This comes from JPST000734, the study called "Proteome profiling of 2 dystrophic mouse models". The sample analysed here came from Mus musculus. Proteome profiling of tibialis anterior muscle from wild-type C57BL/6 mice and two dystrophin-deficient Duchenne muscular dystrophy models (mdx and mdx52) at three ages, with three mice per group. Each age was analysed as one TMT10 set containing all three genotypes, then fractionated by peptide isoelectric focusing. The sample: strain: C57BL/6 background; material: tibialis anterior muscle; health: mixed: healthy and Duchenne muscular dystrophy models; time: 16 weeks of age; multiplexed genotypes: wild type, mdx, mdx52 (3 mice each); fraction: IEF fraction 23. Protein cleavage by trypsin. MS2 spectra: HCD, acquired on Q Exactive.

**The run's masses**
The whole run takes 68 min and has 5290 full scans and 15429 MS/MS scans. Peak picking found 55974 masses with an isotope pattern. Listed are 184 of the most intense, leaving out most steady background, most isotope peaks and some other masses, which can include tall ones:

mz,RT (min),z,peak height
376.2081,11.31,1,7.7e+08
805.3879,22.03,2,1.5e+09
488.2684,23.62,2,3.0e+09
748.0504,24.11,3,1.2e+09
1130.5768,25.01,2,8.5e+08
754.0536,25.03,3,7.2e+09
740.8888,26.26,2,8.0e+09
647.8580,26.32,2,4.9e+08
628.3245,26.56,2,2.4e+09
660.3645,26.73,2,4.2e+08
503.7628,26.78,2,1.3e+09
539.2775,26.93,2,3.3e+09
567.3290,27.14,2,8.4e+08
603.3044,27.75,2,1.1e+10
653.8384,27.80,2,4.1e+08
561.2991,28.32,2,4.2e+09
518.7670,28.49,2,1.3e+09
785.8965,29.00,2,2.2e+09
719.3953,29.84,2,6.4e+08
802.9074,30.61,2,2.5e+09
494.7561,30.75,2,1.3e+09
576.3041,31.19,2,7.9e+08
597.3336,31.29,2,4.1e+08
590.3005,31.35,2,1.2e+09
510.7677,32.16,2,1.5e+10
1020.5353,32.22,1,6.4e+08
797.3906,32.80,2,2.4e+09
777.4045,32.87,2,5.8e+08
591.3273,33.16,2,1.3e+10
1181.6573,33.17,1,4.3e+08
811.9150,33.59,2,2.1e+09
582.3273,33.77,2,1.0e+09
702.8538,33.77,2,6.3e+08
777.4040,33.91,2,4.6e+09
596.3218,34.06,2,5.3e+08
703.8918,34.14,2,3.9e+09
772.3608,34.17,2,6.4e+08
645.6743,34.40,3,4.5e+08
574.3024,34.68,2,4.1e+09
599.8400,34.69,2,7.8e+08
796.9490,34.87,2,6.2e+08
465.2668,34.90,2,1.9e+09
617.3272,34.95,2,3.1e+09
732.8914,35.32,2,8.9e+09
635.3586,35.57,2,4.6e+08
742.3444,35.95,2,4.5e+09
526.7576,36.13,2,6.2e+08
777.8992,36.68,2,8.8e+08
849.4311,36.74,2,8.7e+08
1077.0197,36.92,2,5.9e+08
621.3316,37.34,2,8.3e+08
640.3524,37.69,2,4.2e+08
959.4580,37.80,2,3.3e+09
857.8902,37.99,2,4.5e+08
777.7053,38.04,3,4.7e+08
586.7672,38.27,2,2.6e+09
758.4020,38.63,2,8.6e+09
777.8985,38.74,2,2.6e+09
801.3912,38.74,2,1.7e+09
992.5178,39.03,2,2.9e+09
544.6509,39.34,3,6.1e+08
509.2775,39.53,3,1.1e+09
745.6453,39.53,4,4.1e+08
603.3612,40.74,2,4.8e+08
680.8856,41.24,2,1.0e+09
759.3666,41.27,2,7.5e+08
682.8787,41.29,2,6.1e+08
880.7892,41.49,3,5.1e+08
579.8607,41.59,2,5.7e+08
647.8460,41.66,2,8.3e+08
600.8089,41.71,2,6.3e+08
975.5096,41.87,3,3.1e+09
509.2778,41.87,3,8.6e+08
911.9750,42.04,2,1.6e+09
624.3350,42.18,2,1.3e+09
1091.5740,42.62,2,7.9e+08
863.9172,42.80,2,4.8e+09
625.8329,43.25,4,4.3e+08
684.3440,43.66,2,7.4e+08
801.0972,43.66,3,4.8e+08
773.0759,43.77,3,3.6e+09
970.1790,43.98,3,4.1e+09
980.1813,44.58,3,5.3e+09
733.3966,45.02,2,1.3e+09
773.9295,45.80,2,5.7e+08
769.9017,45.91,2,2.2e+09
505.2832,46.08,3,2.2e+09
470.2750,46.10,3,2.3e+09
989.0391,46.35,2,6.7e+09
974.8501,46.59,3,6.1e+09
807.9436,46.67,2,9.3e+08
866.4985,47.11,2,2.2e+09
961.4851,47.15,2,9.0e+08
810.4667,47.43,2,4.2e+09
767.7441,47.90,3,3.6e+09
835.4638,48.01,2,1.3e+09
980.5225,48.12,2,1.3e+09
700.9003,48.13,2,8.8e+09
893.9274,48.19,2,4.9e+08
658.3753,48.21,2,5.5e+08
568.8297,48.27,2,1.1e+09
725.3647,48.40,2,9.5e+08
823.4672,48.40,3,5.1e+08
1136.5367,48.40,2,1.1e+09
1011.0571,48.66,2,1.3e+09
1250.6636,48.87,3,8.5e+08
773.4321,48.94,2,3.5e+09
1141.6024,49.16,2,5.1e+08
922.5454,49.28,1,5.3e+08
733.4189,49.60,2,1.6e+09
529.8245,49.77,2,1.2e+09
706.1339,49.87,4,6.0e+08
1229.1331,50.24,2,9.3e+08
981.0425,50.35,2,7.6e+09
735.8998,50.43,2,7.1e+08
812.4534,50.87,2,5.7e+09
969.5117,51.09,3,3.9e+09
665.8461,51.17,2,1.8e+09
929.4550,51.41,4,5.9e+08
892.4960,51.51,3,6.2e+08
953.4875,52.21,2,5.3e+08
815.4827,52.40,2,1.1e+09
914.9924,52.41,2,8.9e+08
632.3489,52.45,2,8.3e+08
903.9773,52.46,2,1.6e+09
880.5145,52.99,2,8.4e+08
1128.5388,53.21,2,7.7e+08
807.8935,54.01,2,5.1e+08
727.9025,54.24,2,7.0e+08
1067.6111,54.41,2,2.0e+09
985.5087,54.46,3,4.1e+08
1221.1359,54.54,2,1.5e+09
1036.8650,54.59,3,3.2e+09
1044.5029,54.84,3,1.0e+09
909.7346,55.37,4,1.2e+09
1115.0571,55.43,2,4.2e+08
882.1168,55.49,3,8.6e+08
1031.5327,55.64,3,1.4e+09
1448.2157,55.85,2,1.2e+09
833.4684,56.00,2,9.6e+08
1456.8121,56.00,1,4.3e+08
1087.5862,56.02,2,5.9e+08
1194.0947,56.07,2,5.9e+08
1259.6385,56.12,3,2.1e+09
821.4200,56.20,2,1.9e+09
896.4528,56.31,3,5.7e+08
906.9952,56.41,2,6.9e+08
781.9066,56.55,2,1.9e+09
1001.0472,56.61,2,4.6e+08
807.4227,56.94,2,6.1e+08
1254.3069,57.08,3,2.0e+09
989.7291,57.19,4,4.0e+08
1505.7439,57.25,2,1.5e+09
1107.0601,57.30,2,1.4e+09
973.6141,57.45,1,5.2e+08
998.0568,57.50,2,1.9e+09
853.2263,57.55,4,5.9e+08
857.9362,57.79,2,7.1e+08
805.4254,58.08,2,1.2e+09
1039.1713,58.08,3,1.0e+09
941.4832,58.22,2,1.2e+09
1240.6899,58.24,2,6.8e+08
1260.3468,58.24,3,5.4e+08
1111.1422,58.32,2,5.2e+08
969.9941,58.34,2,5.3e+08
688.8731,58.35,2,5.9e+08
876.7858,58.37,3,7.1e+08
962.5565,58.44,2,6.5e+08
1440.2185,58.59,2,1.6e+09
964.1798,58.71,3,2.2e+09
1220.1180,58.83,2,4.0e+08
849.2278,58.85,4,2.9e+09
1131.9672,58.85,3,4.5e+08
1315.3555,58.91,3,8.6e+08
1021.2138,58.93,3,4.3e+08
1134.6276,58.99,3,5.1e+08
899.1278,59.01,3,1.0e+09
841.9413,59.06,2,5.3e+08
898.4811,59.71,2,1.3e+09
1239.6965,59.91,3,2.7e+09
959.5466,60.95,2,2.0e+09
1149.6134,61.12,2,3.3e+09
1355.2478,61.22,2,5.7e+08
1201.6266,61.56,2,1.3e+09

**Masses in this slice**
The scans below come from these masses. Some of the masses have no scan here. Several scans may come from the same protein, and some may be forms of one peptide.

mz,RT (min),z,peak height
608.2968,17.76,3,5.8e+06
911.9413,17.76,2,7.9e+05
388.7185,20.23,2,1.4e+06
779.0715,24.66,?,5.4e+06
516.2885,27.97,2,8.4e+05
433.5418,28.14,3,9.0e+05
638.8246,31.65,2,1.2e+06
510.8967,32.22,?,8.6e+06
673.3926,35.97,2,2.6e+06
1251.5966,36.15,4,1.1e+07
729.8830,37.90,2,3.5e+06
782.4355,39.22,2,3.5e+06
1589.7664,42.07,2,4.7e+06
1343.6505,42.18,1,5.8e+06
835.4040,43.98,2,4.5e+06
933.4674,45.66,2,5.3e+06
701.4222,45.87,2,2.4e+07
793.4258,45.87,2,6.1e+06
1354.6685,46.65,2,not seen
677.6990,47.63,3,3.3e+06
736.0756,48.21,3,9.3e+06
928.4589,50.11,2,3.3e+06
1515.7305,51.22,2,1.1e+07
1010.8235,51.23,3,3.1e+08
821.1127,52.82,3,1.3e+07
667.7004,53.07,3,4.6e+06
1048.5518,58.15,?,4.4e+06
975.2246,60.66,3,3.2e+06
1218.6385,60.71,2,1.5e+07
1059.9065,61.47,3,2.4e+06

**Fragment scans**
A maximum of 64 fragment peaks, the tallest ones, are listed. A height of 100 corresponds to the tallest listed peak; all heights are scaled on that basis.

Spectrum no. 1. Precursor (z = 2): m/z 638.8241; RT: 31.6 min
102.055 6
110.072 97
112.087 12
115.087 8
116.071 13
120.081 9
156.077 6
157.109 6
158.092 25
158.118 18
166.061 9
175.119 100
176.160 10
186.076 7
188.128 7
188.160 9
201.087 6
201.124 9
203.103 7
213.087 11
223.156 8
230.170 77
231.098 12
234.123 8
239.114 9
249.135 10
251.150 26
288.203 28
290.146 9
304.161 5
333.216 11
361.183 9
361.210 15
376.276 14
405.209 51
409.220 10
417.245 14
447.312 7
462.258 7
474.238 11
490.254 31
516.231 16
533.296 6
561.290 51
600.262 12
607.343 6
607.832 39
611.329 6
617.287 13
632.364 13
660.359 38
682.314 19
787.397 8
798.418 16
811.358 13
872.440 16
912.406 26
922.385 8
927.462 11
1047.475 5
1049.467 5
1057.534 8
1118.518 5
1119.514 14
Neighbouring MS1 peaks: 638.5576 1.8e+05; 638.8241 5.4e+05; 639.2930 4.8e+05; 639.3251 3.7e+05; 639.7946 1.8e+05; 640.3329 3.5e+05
Best candidate: (+229.16)-MEAVPDTER 99%
Interpreted peaks: E immonium = 102.055, R-NH3 immonium = 112.087, y1-H2O = 157.109, y1-NH3 = 158.092, y1 = 175.119, cleaved tag = 230.170, y2 = 304.161, a1 = 333.216, b1 = 361.210, y3 = 405.209, a2 = 462.258, b2 = 490.254, a3 = 533.296, b3 = 561.290, y5-NH3 = 600.262, y5 = 617.287, a4 = 632.364, b4 = 660.359, y7 = 787.397, b6 = 872.440

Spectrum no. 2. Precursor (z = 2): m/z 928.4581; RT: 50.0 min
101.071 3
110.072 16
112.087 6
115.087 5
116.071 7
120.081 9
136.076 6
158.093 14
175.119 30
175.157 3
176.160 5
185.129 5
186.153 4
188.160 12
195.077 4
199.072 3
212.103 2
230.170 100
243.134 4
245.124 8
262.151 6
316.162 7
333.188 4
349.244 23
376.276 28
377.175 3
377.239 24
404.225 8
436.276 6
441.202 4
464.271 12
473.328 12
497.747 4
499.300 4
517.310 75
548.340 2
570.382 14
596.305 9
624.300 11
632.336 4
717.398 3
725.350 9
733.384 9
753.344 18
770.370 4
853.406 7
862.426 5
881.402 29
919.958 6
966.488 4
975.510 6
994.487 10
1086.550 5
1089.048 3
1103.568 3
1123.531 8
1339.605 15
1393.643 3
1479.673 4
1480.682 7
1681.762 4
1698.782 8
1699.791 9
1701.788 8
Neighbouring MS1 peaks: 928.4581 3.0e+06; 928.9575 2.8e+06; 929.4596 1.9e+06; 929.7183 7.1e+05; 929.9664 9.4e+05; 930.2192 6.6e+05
Best candidate: (+229.16)-FSC(+57.02)EQLETDLAASR 99%
Interpreted peaks: Q immonium = 101.071, R-NH3 immonium = 112.087, F immonium = 120.081, y1-NH3 = 158.093, y1 = 175.119, int(LA) = 185.129, cleaved tag = 230.170, int(LE) = 243.134, y2-NH3 = 245.124, y2 = 262.151, y3-NH3 = 316.162, y3 = 333.188, a1 = 349.244, b1 = 377.239, y4 = 404.225, a2 = 436.276, b2 = 464.271, y5-H2O = 499.300, y5 = 517.310, a3 = 596.305, b3 = 624.300, y6 = 632.336, a4 = 725.350, y7 = 733.384, b4 = 753.344, a5 = 853.406, y8 = 862.426, b5 = 881.402, a6 = 966.488, y9 = 975.510, b6 = 994.487, y10-NH3 = 1086.550, y10 = 1103.568, b7 = 1123.531, b9 = 1339.605, y13 = 1479.673, y13 isotope = 1480.682

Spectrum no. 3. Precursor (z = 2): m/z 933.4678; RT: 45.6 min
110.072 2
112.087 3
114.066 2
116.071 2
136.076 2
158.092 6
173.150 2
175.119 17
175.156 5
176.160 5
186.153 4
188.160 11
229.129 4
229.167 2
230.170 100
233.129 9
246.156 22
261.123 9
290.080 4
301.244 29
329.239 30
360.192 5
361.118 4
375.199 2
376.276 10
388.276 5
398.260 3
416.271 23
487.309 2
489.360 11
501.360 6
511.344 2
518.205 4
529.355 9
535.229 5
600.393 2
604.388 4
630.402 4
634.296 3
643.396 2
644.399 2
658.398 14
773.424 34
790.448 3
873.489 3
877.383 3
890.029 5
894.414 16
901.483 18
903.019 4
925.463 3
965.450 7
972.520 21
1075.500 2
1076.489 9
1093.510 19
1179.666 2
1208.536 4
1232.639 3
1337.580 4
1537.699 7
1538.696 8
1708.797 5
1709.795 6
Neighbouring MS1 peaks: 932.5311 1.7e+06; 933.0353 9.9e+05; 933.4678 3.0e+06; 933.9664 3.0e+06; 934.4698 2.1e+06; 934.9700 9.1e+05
Best candidate: (+229.16)-VSLEDQAPYVC(+57.02)EAR 99%
Interpreted peaks: R-NH3 immonium = 112.087, Y immonium = 136.076, y1-NH3 = 158.092, y1 = 175.119, y2-NH3 = 229.129, cleaved tag = 230.170, int(PY-CO) = 233.129, y2 = 246.156, int(PY) = 261.123, int(C(+57.02)E) = 290.080, a1 = 301.244, b1 = 329.239, int(PYV) = 360.192, int(C(+57.02)EA) = 361.118, y3 = 375.199, a2 = 388.276, b2-H2O = 398.260, b2 = 416.271, a3 = 501.360, b3-H2O = 511.344, y4-NH3 = 518.205, b3 = 529.355, y4 = 535.229, a4 = 630.402, y5 = 634.296, b4 = 658.398, b5 = 773.424, a6 = 873.489, y7-NH3 = 877.383, y7 = 894.414, b6 = 901.483, y8 = 965.450, b7 = 972.520, y9-H2O = 1075.500, y9-NH3 = 1076.489, y9 = 1093.510, y10 = 1208.536, b9 = 1232.639, y11 = 1337.580, y13 = 1537.699, y13 isotope = 1538.696

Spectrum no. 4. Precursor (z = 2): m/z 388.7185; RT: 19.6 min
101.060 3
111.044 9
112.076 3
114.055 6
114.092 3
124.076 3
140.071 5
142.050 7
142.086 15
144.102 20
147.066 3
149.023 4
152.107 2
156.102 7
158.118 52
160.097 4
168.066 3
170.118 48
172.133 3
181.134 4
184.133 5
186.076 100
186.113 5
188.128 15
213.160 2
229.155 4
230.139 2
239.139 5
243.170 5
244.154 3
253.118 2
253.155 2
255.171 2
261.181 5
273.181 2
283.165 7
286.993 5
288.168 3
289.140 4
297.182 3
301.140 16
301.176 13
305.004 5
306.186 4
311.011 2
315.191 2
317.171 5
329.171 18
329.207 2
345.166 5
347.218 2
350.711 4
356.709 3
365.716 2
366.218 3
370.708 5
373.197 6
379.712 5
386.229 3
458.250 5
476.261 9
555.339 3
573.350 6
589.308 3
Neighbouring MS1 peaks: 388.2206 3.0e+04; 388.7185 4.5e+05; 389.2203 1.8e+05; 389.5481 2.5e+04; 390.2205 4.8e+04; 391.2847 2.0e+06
Best candidate: no reliable match

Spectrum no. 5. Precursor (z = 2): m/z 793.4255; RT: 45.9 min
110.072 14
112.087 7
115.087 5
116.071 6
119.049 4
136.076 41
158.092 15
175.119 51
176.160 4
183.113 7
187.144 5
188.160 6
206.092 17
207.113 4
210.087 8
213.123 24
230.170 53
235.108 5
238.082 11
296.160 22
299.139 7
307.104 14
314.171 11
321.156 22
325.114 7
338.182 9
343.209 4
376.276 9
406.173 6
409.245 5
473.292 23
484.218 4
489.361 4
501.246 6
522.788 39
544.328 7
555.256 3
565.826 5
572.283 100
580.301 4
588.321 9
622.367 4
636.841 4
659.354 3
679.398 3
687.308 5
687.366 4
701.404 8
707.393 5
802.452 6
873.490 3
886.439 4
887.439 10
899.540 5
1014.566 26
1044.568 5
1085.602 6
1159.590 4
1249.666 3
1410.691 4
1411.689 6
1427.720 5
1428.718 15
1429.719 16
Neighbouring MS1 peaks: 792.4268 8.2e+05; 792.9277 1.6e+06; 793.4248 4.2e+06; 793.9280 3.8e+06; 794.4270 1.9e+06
Best candidate: (+42.01)-AVTLDK(+229.16)DAYYR 99%
Interpreted peaks: R-NH3 immonium = 112.087, Y immonium = 136.076, y1-NH3 = 158.092, y1 = 175.119, int(AY-CO) = 207.113, b2 = 213.123, cleaved tag = 230.170, int(AY) = 235.108, b3-H2O = 296.160, b3 = 314.171, y2-NH3 = 321.156, y2 = 338.182, b4-H2O = 409.245, int(DK(+229.16)) = 473.292, y3-NH3 = 484.218, y3 = 501.246, y6 2+ = 522.788, int(K(+229.16)DA) = 544.328, y4-NH3 = 555.256, y4 = 572.283, y7 2+ = 580.301, int(DK(+229.16)D) = 588.321, y8 2+ = 636.841, int(DK(+229.16)DA) = 659.354, y5 = 687.308, y9 2+ = 687.366, int(LDK(+229.16)D) = 701.404, int(K(+229.16)DAY) = 707.393, b6 = 899.540, b7 = 1014.566, y6 = 1044.568, b8 = 1085.602, y7 = 1159.590

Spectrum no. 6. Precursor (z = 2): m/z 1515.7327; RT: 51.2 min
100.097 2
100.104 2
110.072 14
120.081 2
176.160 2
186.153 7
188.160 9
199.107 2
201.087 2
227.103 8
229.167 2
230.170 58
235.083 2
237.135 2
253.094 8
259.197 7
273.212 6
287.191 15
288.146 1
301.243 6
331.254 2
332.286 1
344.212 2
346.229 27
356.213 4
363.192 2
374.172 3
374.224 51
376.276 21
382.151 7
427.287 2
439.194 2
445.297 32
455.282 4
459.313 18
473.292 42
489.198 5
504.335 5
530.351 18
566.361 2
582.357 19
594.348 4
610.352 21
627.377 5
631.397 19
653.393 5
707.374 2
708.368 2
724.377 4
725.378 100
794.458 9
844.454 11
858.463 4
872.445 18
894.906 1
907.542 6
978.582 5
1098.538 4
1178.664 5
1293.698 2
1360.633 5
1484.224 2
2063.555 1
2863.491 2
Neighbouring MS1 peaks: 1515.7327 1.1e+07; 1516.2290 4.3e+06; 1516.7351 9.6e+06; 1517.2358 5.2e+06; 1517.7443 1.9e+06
Best candidate: (+229.16)-GSVHDFPEFDANQDAEALYTAM(+15.99)K(+229.16) 99%
Interpreted peaks: H immonium = 110.072, F immonium = 120.081, int(PE-CO) = 199.107, int(AE) = 201.087, int(PE) = 227.103, cleaved tag = 230.170, int(VH) = 237.135, int(HD) = 253.094, a1 = 259.197, b1 = 287.191, a2 = 346.229, b2-H2O = 356.213, int(FPE) = 374.172, b2 = 374.224, y1 = 376.276, int(SVHD) = 439.194, a3 = 445.297, b3-H2O = 455.282, y2-CH4SO = 459.313, b3 = 473.292, int(DFPE) = 489.198, y3-CH4SO = 530.351, a4 = 582.357, y3 = 594.348, b4 = 610.352, y4-CH4SO = 631.397, b5-H2O = 707.374, b5 = 725.378, y5-CH4SO = 794.458, a6 = 844.454, y5 = 858.463, b6 = 872.445, b14 2+ = 894.906, y6-CH4SO = 907.542, y7-CH4SO = 978.582, b8 = 1098.538, y9-CH4SO = 1178.664, b10 = 1360.633

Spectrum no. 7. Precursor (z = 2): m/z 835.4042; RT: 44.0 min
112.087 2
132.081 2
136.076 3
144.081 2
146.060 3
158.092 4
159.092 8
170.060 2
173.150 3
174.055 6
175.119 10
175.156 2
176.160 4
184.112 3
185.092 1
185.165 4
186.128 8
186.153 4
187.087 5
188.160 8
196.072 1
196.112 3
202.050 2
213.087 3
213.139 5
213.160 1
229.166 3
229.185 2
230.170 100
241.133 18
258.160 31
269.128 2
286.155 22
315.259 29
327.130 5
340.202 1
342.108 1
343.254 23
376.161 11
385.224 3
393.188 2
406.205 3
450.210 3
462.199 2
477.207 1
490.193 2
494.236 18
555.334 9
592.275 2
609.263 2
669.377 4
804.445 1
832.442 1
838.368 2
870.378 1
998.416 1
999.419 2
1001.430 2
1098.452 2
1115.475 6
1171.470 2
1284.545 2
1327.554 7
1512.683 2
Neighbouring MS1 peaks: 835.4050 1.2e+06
Best candidate: (+229.16)-LPDNYTQDTW(+31.99)R 90%
Interpreted peaks: R-NH3 immonium = 112.087, Y immonium = 136.076, y1-NH3 = 158.092, W immonium = 159.092, y1 = 175.119, cleaved tag = 230.170, a1 = 315.259, int(PDN) = 327.130, b1 = 343.254, y2-NH3 = 376.161, y2 = 393.188, y3-NH3 = 477.207, int(PDNY) = 490.193, y3 = 494.236, b3 = 555.334, y4 = 609.263, b4 = 669.377, a5 = 804.445, b5 = 832.442, y6 = 838.368, y7 = 1001.430, y8-NH3 = 1098.452, y8 = 1115.475, y10 = 1327.554

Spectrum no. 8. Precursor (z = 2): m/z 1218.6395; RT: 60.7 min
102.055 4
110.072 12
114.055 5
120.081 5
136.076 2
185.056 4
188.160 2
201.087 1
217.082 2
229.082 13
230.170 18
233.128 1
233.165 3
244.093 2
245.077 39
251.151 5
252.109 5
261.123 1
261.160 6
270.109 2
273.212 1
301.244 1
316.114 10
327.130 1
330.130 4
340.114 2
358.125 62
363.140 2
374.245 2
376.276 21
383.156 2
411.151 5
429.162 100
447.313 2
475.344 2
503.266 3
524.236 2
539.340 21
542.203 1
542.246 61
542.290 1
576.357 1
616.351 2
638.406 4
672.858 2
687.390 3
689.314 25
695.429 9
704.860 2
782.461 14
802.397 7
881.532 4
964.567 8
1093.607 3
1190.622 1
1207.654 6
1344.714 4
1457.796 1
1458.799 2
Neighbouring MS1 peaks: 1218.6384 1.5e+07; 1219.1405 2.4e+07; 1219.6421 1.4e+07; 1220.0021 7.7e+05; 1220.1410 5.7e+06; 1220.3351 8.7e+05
Best candidate: (+42.01)-ADEALFLLLHNEM(+15.99)VSGVYK(+229.16) 99%
Interpreted peaks: E immonium = 102.055, H immonium = 110.072, b1 = 114.055, F immonium = 120.081, Y immonium = 136.076, a2 = 201.087, int(DE-CO) = 217.082, b2 = 229.082, cleaved tag = 230.170, int(LF-CO) = 233.165, int(NE) = 244.093, int(DE) = 245.077, int(LH) = 251.151, int(HN) = 252.109, int(LF) = 261.160, int(DEA) = 316.114, a3 = 330.130, b3-H2O = 340.114, b3 = 358.125, int(LFL) = 374.245, y1 = 376.276, b4-H2O = 411.151, b4 = 429.162, b5-H2O = 524.236, y2 = 539.340, b5 = 542.246, y3 = 638.406, b6 = 689.314, y4 = 695.429, b12 2+ = 704.860, y5 = 782.461, b7 = 802.397, y6 = 881.532, y7-CH4SO = 964.567, y8-CH4SO = 1093.607, y9-CH4SO = 1207.654, y10-CH4SO = 1344.714, y11-CH4SO = 1457.796, y11-CH4SO isotope = 1458.799

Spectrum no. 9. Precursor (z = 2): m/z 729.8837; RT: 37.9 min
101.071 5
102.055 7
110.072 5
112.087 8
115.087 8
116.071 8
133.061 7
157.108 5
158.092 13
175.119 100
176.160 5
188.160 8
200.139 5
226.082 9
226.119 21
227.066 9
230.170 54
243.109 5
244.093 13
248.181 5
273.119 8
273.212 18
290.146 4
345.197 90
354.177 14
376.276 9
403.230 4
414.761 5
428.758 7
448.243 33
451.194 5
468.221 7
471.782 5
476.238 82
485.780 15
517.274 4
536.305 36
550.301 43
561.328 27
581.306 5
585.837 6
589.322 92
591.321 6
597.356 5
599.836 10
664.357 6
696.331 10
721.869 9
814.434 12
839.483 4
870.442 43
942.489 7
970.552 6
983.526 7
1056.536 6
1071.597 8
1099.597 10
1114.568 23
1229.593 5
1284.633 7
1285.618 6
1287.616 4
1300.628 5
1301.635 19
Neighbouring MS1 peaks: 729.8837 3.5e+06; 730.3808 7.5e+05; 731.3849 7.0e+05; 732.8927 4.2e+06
Best candidate: (+229.16)-DMLPQQNIDR 99%
Interpreted peaks: Q immonium = 101.071, R-NH3 immonium = 112.087, y1-H2O = 157.108, y1-NH3 = 158.092, y1 = 175.119, int(PQ) = 226.119, cleaved tag = 230.170, int(QN) = 243.109, y2-NH3 = 273.119, y2 = 290.146, b1 = 345.197, int(PQQ) = 354.177, y3 = 403.230, a2 = 448.243, int(PQQN) = 468.221, b2 = 476.238, y4 = 517.274, a3 = 561.328, int(PQQNI) = 581.306, b3 = 589.322, int(PQQNID) = 696.331, b5 = 814.434, y7 = 870.442, b6 = 942.489, y8 = 983.526, b7 = 1056.536, y9 = 1114.568

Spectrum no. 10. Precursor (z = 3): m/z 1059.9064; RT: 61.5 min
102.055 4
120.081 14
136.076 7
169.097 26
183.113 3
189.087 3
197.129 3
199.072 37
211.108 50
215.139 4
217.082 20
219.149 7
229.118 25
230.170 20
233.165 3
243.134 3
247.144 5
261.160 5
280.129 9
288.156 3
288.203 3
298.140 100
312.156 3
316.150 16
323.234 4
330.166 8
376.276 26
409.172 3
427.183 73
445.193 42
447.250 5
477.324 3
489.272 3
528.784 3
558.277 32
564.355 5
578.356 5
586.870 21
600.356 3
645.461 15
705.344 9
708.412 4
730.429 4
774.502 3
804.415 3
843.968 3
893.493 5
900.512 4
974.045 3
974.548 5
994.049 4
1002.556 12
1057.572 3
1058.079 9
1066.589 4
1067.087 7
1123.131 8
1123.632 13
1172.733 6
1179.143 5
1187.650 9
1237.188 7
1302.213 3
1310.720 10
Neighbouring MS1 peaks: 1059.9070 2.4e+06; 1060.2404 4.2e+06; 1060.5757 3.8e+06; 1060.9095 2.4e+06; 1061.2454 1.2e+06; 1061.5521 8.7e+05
Best candidate: (+42.01)-SVSEIFVELQGFLAAEQDIREEIRK(+229.16) 99%
Interpreted peaks: a1 = 102.055, F immonium = 120.081, int(SE-CO) = 189.087, int(SE-H2O) = 199.072, b2-H2O = 211.108, int(EI-CO) = 215.139, int(SE) = 217.082, int(FV-CO) = 219.149, b2 = 229.118, cleaved tag = 230.170, int(IF-CO) = 233.165, int(EI) = 243.134, int(FV) = 247.144, int(IF) = 261.160, a3 = 288.156, b3-H2O = 298.140, int(SEI-H2O) = 312.156, b3 = 316.150, y3 2+ = 323.234, int(SEI) = 330.166, y1 = 376.276, b4-H2O = 427.183, b4 = 445.193, int(EIFV) = 489.272, b5 = 558.277, y7-NH3 2+ = 578.356, y7 2+ = 586.870, y3 = 645.461, b6 = 705.344, y9 2+ = 708.412, y4 = 774.502, b7 = 804.415, y12 2+ = 843.968, y13 2+ = 900.512, y14 2+ = 974.045, y14 2+ isotope = 974.548, y15-NH3 2+ = 994.049, y15 2+ = 1002.556, y16-H2O 2+ = 1057.572, y16-NH3 2+ = 1058.079, y16 2+ = 1066.589, y16 2+ isotope = 1067.087, y17 2+ = 1123.131, y17 2+ isotope = 1123.632, y7 = 1172.733, y18-NH3 2+ = 1179.143, y18 2+ = 1187.650, y19 2+ = 1237.188, y20-NH3 2+ = 1302.213, y20 2+ = 1310.720

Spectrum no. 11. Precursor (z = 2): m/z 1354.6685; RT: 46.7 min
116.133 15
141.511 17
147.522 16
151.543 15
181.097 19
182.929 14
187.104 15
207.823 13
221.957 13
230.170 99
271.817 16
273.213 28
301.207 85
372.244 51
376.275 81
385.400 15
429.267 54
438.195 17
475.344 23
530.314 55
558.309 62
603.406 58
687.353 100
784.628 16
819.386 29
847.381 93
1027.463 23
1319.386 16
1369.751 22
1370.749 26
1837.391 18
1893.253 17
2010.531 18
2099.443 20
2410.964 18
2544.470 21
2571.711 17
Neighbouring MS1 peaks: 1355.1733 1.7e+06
Best candidate: (+229.16)-AAGEEC(+57.02)PM(+15.99)FTPPGGETVEQVK(+229.16) 99%
Interpreted peaks: cleaved tag = 230.170, a1 = 273.213, b1 = 301.207, b2 = 372.244, y1 = 376.275, b3 = 429.267, int(PPGGE) = 438.195, y2 = 475.344, a4 = 530.314, b4 = 558.309, y3 = 603.406, b5 = 687.353, a6 = 819.386, b6 = 847.381, y11 = 1369.751, y11 isotope = 1370.749

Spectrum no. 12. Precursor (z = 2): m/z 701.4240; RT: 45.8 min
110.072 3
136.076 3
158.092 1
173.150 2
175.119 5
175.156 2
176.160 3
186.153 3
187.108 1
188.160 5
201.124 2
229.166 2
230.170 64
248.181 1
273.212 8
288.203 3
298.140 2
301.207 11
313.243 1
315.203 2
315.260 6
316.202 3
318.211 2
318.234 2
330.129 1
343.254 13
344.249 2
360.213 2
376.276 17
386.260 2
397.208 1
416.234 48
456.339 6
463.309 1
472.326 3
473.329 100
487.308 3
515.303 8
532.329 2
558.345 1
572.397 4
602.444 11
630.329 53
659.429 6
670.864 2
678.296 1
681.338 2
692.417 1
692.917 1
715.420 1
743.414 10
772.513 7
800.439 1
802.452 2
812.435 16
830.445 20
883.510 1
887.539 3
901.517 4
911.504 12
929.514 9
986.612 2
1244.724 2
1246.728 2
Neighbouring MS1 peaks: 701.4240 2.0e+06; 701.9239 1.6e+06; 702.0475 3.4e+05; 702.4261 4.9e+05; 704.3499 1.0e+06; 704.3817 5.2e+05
Best candidate: (+229.16)-ADVDISVPK(+229.16) 99%
Interpreted peaks: int(SV) = 187.108, int(IS) = 201.124, cleaved tag = 230.170, a1 = 273.212, b1 = 301.207, int(DVD) = 330.129, y1 = 376.276, b2 = 416.234, y2 = 473.329, a3 = 487.308, b3 = 515.303, y3 = 572.397, b4 = 630.329, y4 = 659.429, precursor-H2O 2+ = 692.417, precursor-H2O 2+ isotope = 692.917, a5 = 715.420, b5 = 743.414, y5 = 772.513, a6 = 802.452, b6-H2O = 812.435, b6 = 830.445, y6 = 887.539, a7 = 901.517, b7-H2O = 911.504, b7 = 929.514, y7 = 986.612

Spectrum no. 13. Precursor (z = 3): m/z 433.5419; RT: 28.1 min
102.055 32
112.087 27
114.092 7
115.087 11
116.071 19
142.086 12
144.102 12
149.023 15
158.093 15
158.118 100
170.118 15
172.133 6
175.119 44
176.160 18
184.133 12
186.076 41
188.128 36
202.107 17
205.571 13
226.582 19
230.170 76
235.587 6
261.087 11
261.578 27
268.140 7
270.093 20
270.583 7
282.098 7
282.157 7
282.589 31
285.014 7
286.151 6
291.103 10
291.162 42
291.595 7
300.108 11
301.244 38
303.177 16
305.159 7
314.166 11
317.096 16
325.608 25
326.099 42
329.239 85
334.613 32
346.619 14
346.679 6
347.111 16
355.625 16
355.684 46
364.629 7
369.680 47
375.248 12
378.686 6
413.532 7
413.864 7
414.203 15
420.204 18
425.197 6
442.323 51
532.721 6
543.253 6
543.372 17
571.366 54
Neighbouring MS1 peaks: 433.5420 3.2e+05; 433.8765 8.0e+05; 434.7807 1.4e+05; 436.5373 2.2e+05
Best candidate: (+229.16)-VLEEEEQR with a calcium ion in place of two protons (+37.947 Da) (unlocalised) 90%
Interpreted peaks: E immonium = 102.055, R-NH3 immonium = 112.087, y1-NH3 = 158.093, y1 = 175.119, y3-H2O 2+ = 226.582, cleaved tag = 230.170, y3 2+ = 235.587, y2-NH3 = 286.151, y4-H2O 2+ = 291.103, y4-NH3 2+ = 291.595, y4 2+ = 300.108, a1 = 301.244, y2 = 303.177, b1 = 329.239, y5-H2O 2+ = 355.625, y5 2+ = 364.629, b2 = 442.323, a3 = 543.372, b3 = 571.366

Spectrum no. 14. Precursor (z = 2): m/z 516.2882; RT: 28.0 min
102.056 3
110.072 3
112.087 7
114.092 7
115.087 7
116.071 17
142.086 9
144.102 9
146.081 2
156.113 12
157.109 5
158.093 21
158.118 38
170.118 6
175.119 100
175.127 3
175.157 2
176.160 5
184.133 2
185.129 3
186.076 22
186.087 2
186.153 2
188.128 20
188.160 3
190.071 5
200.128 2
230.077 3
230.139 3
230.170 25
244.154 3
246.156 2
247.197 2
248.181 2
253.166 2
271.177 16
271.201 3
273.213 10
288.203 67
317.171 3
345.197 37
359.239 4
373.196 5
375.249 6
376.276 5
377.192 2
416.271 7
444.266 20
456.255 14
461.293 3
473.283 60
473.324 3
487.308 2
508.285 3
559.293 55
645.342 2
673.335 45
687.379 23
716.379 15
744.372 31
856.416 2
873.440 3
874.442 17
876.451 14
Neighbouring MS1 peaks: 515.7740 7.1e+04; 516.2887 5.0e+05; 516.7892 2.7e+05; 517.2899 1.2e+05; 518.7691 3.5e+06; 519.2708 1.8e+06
Best candidate: (+229.16)-DVDNALR 99%
Interpreted peaks: R-NH3 immonium = 112.087, y1-H2O = 157.109, y1-NH3 = 158.093, y1 = 175.119, int(AL) = 185.129, int(NA) = 186.087, int(DN) = 230.077, cleaved tag = 230.170, y2-NH3 = 271.177, y2 = 288.203, b1 = 345.197, y3 = 359.239, a2 = 416.271, b2 = 444.266, y4-NH3 = 456.255, y4 = 473.283, b3 = 559.293, a4 = 645.342, b4 = 673.335, y6 = 687.379, a5 = 716.379, b5 = 744.372

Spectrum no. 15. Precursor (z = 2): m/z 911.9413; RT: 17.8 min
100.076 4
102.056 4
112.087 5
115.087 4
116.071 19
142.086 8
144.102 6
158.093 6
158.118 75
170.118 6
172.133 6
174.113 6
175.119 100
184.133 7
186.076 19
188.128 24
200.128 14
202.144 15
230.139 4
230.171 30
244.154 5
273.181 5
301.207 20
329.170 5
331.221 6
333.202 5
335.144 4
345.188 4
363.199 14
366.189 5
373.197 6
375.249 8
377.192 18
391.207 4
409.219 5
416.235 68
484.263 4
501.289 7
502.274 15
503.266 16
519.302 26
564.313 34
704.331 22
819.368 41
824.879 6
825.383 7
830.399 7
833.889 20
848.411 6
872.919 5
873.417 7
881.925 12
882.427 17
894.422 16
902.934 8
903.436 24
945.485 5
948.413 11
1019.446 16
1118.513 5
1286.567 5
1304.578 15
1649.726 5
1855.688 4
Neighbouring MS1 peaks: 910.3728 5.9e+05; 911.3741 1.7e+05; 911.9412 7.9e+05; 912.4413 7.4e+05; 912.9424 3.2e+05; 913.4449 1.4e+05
Best candidate: (+229.16)-ADSSNDEAVADTSRR 99%
Interpreted peaks: E immonium = 102.056, R-NH3 immonium = 112.087, y1-NH3 = 158.093, y1 = 175.119, cleaved tag = 230.171, b1 = 301.207, y2 = 331.221, int(TSR) = 345.188, b2 = 416.235, y4-H2O = 501.289, y4-NH3 = 502.274, b3 = 503.266, y4 = 519.302, b5 = 704.331, b6 = 819.368, b14 2+ = 824.879, b14 2+ isotope = 825.383, precursor-H2O 2+ = 902.934, precursor-NH3 2+ = 903.436, b7 = 948.413, b8 = 1019.446, b9 = 1118.513, b11-H2O = 1286.567, b11 = 1304.578

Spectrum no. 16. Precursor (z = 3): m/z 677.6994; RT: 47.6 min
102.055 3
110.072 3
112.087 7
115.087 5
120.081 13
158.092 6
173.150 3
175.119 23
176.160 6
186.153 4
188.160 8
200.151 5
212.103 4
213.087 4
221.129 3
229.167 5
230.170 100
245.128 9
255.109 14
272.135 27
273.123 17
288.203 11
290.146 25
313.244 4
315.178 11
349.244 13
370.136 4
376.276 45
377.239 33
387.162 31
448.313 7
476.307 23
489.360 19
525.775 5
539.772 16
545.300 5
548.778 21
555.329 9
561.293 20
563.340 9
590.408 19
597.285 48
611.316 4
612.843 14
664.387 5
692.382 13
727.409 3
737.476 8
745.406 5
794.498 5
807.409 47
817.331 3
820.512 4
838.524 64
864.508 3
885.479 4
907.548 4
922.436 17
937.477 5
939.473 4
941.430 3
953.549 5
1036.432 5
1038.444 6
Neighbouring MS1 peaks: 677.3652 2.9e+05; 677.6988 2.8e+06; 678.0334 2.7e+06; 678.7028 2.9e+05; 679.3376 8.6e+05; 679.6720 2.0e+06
Best candidate: (+229.16)-FVSEDDRN(+0.98)TFTLK(+229.16) 99%
Interpreted peaks: E immonium = 102.055, R-NH3 immonium = 112.087, F immonium = 120.081, cleaved tag = 230.170, int(DR) = 272.135, a1 = 349.244, y1 = 376.276, b1 = 377.239, int(DDR) = 387.162, a2 = 448.313, b2 = 476.307, y2 = 489.360, b7 2+ = 539.772, y7 2+ = 555.329, b3 = 563.340, y3 = 590.408, b8 2+ = 597.285, y8 2+ = 612.843, a4 = 664.387, b4 = 692.382, y4 = 737.476, b5 = 807.409, y5-H2O = 820.512, y5 = 838.524, b6 = 922.436, y6 = 953.549

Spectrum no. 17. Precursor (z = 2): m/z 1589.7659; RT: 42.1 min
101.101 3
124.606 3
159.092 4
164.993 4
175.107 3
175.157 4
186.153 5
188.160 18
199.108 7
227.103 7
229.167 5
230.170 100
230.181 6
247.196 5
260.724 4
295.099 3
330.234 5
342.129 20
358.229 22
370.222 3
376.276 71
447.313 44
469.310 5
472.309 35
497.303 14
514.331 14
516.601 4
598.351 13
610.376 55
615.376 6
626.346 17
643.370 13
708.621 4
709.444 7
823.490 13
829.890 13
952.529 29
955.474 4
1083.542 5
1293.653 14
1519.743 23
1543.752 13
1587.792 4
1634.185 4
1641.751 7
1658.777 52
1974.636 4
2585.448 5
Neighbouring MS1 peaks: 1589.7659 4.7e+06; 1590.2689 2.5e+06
Best candidate: (+229.16)-QREPTMQWQEDPEPEDENVYAK(+229.16) via the M+1 peak 99%
Interpreted peaks: W immonium = 159.092, int(PT) = 199.108, int(EP) = 227.103, cleaved tag = 230.170, a1 = 330.234, int(EDP) = 342.129, b1 = 358.229, y1 = 376.276, y2 = 447.313, b2-NH3 = 497.303, b2 = 514.331, y3 = 610.376, a3 = 615.376, b3-NH3 = 626.346, b3 = 643.370, y4 = 709.444, y5 = 823.490, b11 2+ = 829.890, y6 = 952.529, b7-NH3 = 1083.542, y9 = 1293.653, y11 = 1519.743, b10 = 1543.752, b11-NH3 = 1641.751, b11 = 1658.777

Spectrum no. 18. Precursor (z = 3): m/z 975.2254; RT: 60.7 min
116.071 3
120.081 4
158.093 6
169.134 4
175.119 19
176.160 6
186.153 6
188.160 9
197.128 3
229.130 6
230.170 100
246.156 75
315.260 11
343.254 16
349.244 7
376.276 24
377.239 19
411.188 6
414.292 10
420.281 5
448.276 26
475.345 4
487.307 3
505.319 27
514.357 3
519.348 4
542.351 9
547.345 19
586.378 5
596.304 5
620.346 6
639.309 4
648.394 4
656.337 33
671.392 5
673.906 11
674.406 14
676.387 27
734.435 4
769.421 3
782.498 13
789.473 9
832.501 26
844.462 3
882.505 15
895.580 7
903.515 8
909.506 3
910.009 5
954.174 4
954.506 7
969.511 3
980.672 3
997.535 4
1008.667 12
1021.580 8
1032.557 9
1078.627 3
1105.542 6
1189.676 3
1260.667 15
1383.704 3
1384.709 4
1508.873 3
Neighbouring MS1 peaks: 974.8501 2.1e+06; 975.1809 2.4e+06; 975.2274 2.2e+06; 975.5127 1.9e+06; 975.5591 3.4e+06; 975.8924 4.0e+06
Best candidate: (+229.16)-FAVELNELDPVLK(+229.16)DLLPPTDAR 99%
Interpreted peaks: F immonium = 120.081, y1-NH3 = 158.093, int(PV-CO) = 169.134, y1 = 175.119, int(PV) = 197.128, y2-NH3 = 229.130, cleaved tag = 230.170, y2 = 246.156, a1 = 349.244, b1 = 377.239, int(PPTD) = 411.188, a2 = 420.281, b2 = 448.276, a3 = 519.348, b3 = 547.345, int(LK(+229.16)D) = 586.378, y6-NH3 = 639.309, a4 = 648.394, y6 = 656.337, b4 = 676.387, y11 2+ = 734.435, y7 = 769.421, int(PVLK(+229.16)D) = 782.498, b5 = 789.473, y13 2+ = 832.501, y8 = 882.505, int(PVLK(+229.16)DL) = 895.580, b6 = 903.515, y9 = 997.535, b14 2+ = 1021.580, b7 = 1032.557, b9 = 1260.667

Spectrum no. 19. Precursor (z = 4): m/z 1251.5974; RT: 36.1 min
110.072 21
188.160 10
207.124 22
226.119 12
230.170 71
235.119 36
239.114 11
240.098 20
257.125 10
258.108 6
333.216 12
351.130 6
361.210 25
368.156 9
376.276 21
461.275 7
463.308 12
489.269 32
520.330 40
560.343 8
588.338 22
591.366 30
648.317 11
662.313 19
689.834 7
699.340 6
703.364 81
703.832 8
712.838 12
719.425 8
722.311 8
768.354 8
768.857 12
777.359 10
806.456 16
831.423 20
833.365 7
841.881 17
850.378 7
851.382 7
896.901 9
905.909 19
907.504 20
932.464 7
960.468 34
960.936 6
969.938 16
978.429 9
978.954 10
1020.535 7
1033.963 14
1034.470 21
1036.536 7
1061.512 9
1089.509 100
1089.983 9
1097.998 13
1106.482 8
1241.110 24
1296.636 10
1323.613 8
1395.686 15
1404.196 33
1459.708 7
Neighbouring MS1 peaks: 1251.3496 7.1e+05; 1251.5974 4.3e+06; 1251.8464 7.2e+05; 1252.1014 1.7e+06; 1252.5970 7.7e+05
Best candidate: (+229.16)-MQVDQEEPHTEEQQQQPQTPAENK(+229.16)AESEEMETSQAGSK(+229.16) via the M+2 peak 99%
Interpreted peaks: H immonium = 110.072, int(PH-CO) = 207.124, int(QP) = 226.119, cleaved tag = 230.170, int(PH) = 235.119, int(HT) = 239.114, int(QE-H2O) = 240.098, int(QQ) = 257.125, int(QE) = 258.108, a1 = 333.216, b1 = 361.210, int(HTE) = 368.156, y1 = 376.276, a2 = 461.275, y2 = 463.308, b2 = 489.269, y3 = 520.330, a3 = 560.343, b3 = 588.338, y4 = 591.366, b9 2+ = 662.313, b4 = 703.364, b10-H2O 2+ = 703.832, b10 2+ = 712.838, y5 = 719.425, int(PHTEEQ) = 722.311, b11-H2O 2+ = 768.354, b11-H2O 2+ isotope = 768.857, b11 2+ = 777.359, y6 = 806.456, b5 = 831.423, b12-NH3 2+ = 833.365, b12 2+ = 841.881, b13-H2O 2+ = 896.901, b13 2+ = 905.909, y7 = 907.504, a6 = 932.464, b6 = 960.468, b14-H2O 2+ = 960.936, b14 2+ = 969.938, b15 2+ = 1033.963, b15 2+ isotope = 1034.470, a7 = 1061.512, b7 = 1089.509, b16 2+ = 1097.998, y19 2+ = 1241.110, y10 = 1296.636, b9 = 1323.613, y22-NH3 2+ = 1395.686, y22 2+ = 1404.196, y23-NH3 2+ = 1459.708

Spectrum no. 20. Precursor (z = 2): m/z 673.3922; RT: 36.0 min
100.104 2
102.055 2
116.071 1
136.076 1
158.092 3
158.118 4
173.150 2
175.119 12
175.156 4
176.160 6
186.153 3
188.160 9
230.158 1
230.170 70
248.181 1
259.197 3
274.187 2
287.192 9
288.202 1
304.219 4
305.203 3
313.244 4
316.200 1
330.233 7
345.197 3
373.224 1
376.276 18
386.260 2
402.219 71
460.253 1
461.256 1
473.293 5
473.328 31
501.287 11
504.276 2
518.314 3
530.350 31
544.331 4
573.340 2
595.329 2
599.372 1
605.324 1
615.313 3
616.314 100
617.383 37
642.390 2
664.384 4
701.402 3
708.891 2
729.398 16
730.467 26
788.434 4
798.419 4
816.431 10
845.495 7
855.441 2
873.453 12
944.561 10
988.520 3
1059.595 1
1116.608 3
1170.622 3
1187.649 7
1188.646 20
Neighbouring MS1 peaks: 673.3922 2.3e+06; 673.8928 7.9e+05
Best candidate: (+229.16)-GDVDISGPK(+229.16) 99%
Interpreted peaks: cleaved tag = 230.170, a1 = 259.197, b1 = 287.192, y1 = 376.276, b2 = 402.219, a3 = 473.293, y2 = 473.328, b3 = 501.287, y3 = 530.350, y4-H2O = 599.372, b4 = 616.314, y4 = 617.383, precursor-H2O 2+ = 664.384, a5 = 701.402, b5 = 729.398, y5 = 730.467, a6 = 788.434, b6-H2O = 798.419, b6 = 816.431, y6 = 845.495, b7-H2O = 855.441, b7 = 873.453, y7 = 944.561, y8 = 1059.595

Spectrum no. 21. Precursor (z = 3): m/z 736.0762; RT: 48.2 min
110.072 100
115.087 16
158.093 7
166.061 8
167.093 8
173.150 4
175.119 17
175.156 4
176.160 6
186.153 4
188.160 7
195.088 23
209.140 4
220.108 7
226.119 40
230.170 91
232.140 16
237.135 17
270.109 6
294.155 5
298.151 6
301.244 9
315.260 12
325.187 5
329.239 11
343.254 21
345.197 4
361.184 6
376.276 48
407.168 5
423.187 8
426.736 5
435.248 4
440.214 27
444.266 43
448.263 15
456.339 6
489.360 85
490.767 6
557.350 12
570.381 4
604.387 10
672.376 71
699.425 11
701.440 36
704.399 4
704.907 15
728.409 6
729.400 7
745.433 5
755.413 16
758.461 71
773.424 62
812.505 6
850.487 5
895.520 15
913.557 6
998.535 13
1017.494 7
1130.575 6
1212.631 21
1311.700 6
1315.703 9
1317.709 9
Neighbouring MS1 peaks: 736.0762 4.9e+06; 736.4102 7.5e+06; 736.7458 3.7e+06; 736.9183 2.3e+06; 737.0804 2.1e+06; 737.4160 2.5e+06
Best candidate: (+229.16)-VDIDTPQVDVHGPDLK(+229.16) 99%
Interpreted peaks: H immonium = 110.072, int(HG-CO) = 167.093, int(HG) = 195.088, int(VH-CO) = 209.140, int(PQ) = 226.119, cleaved tag = 230.170, int(VH) = 237.135, int(GPD) = 270.109, int(VHG) = 294.155, a1 = 301.244, int(PQV) = 325.187, b1 = 329.239, y1 = 376.276, int(HGPD) = 407.168, int(PQVD) = 440.214, b2 = 444.266, y6 2+ = 448.263, y2 = 489.360, b3 = 557.350, y3 = 604.387, b4 = 672.376, y4 = 701.440, a5 = 745.433, b5-H2O = 755.413, y5 = 758.461, b5 = 773.424, y6 = 895.520, b7 = 998.535, b9 = 1212.631, b10 = 1311.700

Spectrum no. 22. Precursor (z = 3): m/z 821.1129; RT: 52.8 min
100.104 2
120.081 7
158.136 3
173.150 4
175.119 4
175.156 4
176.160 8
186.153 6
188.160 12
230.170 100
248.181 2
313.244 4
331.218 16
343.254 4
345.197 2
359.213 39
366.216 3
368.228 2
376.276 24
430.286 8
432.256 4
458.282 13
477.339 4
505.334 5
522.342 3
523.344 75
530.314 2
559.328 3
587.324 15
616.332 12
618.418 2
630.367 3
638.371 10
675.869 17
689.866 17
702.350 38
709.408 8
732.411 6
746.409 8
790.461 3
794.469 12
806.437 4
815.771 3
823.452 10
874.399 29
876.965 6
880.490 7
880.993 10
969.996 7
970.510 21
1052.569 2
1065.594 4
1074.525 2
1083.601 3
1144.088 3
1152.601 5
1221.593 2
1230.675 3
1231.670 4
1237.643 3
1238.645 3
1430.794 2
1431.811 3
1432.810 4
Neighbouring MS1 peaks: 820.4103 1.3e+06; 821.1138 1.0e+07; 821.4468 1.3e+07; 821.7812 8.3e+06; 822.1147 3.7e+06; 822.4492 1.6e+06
Best candidate: (+229.16)-EVEDGDK(+229.16)FIFNADFK(+229.16) 99%
Interpreted peaks: F immonium = 120.081, cleaved tag = 230.170, a1 = 331.218, b1 = 359.213, y1 = 376.276, a2 = 430.286, b2 = 458.282, y2-H2O = 505.334, y2 = 523.344, int(GDK(+229.16)) = 530.314, a3 = 559.328, b3 = 587.324, b7 2+ = 616.332, int(K(+229.16)FI) = 618.418, y3 = 638.371, b8 2+ = 689.866, b4 = 702.350, y4 = 709.408, b9 2+ = 746.409, y9 2+ = 794.469, y5 = 823.452, b6 = 874.399, b11 2+ = 876.965, y11 2+ = 880.490, y11 2+ isotope = 880.993, b13 2+ = 969.996, y7-H2O = 1065.594, y7 = 1083.601, y8 = 1230.675, y8 isotope = 1231.670

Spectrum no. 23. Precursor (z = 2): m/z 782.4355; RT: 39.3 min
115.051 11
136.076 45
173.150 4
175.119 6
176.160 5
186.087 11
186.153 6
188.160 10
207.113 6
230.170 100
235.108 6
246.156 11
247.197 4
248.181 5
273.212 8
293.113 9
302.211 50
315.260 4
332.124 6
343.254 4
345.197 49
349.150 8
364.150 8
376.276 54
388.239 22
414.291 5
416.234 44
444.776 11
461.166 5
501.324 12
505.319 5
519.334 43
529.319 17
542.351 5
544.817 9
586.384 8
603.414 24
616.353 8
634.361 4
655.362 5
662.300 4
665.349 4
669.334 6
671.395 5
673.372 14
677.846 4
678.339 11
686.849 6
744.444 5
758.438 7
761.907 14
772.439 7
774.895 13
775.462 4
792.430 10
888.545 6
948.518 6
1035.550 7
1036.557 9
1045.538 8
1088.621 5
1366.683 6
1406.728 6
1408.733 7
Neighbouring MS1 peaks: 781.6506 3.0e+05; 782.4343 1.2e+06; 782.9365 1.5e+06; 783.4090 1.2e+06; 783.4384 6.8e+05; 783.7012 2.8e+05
Best candidate: (+229.16)-DAISGVGTDE(+14.02)K(+229.16) 90%
Interpreted peaks: cleaved tag = 230.170, b1 = 345.197, y1 = 376.276, a2 = 388.239, b2 = 416.234, a3 = 501.324, y2 = 519.334, b3 = 529.319, b4 = 616.353, y3 = 634.361, b5-H2O = 655.362, b5 = 673.372, a6 = 744.444, b6 = 772.439, y5 = 792.430, y7 = 948.518, y8 = 1035.550, y8 isotope = 1036.557, b9 = 1045.538

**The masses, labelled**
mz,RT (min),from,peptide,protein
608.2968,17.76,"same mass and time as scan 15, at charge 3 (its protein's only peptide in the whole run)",(+229.16)-ADSSNDEAVADTSRR,Lama4 (rests on one peptide)
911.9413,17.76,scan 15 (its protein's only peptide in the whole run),(+229.16)-ADSSNDEAVADTSRR,Lama4 (rests on one peptide)
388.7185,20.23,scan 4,unknown,-
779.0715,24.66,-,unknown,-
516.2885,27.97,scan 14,(+229.16)-DVDNALR,Tln1
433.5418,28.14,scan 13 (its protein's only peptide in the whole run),"(+229.16)-VLEEEEQR and a calcium ion in place of two protons (+37.947 Da), position not fixed by the fragments",Cald1 (rests on one peptide)
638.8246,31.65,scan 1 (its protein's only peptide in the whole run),(+229.16)-MEAVPDTER,Ube2o (rests on one peptide)
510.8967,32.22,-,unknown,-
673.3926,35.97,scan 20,(+229.16)-GDVDISGPK(+229.16),Ahnak
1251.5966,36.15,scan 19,(+229.16)-MQVDQEEPHTEEQQQQPQTPAENK(+229.16)AESEEMETSQAGSK(+229.16) via the M+2 peak,Hspa4
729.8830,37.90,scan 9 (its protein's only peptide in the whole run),(+229.16)-DMLPQQNIDR,Sting1 (rests on one peptide)
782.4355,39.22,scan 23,(+229.16)-DAISGVGTDE(+14.02)K(+229.16),Anxa6
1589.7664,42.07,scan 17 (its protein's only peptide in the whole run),(+229.16)-QREPTMQWQEDPEPEDENVYAK(+229.16) via the M+1 peak,Ndufb11 (rests on one peptide)
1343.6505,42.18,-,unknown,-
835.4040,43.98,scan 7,(+229.16)-LPDNYTQDTW(+31.99)R,Cul4a
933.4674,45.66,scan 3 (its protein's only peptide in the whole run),(+229.16)-VSLEDQAPYVC(+57.02)EAR,Hmcn2 (rests on one peptide)
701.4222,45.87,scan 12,(+229.16)-ADVDISVPK(+229.16),Ahnak
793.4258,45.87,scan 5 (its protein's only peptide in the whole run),(+42.01)-AVTLDK(+229.16)DAYYR,Supt16h (rests on one peptide)
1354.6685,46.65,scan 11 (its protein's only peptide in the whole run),(+229.16)-AAGEEC(+57.02)PM(+15.99)FTPPGGETVEQVK(+229.16),Tigar (rests on one peptide)
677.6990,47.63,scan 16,(+229.16)-FVSEDDRN(+0.98)TFTLK(+229.16),Hspa4
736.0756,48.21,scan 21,(+229.16)-VDIDTPQVDVHGPDLK(+229.16),Ahnak
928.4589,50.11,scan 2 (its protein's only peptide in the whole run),(+229.16)-FSC(+57.02)EQLETDLAASR,Golgb1 (rests on one peptide)
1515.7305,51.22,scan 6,(+229.16)-GSVHDFPEFDANQDAEALYTAM(+15.99)K(+229.16),Anxa6
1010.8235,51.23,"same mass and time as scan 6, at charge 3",(+229.16)-GSVHDFPEFDANQDAEALYTAM(+15.99)K(+229.16),Anxa6
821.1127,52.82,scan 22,(+229.16)-EVEDGDK(+229.16)FIFNADFK(+229.16),Cul4a
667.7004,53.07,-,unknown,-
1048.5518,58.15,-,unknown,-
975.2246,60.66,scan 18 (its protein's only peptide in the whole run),(+229.16)-FAVELNELDPVLK(+229.16)DLLPPTDAR,Osbpl6 (rests on one peptide)
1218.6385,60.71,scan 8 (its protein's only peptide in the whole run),(+42.01)-ADEALFLLLHNEM(+15.99)VSGVYK(+229.16),Trappc6b (rests on one peptide)
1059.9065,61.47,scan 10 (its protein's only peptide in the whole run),(+42.01)-SVSEIFVELQGFLAAEQDIREEIRK(+229.16),Tsn (rests on one peptide)

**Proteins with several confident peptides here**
- Scans 6 and 23: 2 peptides of Annexin A6 (Anxa6, P14824). These scans cover residues 12-34 and 103-113 of its 673 residues.
- Scans 7 and 22: 2 peptides of Cullin-4A (Cul4a, Q3TCH7). These scans cover residues 54-64 and 647-661 of its 759 residues.
- Scans 12, 20 and 21: 3 peptides of AHNAK nucleoprotein (Ahnak, E9Q616). These scans cover residues 732-747, 1024-1032 and 3037-3045 of its 5656 residues.
- Scans 16 and 19: 2 peptides of Heat shock 70 kDa protein 4 (Hspa4, Q61316). These scans cover residues 522-559 and 640-652 of its 841 residues.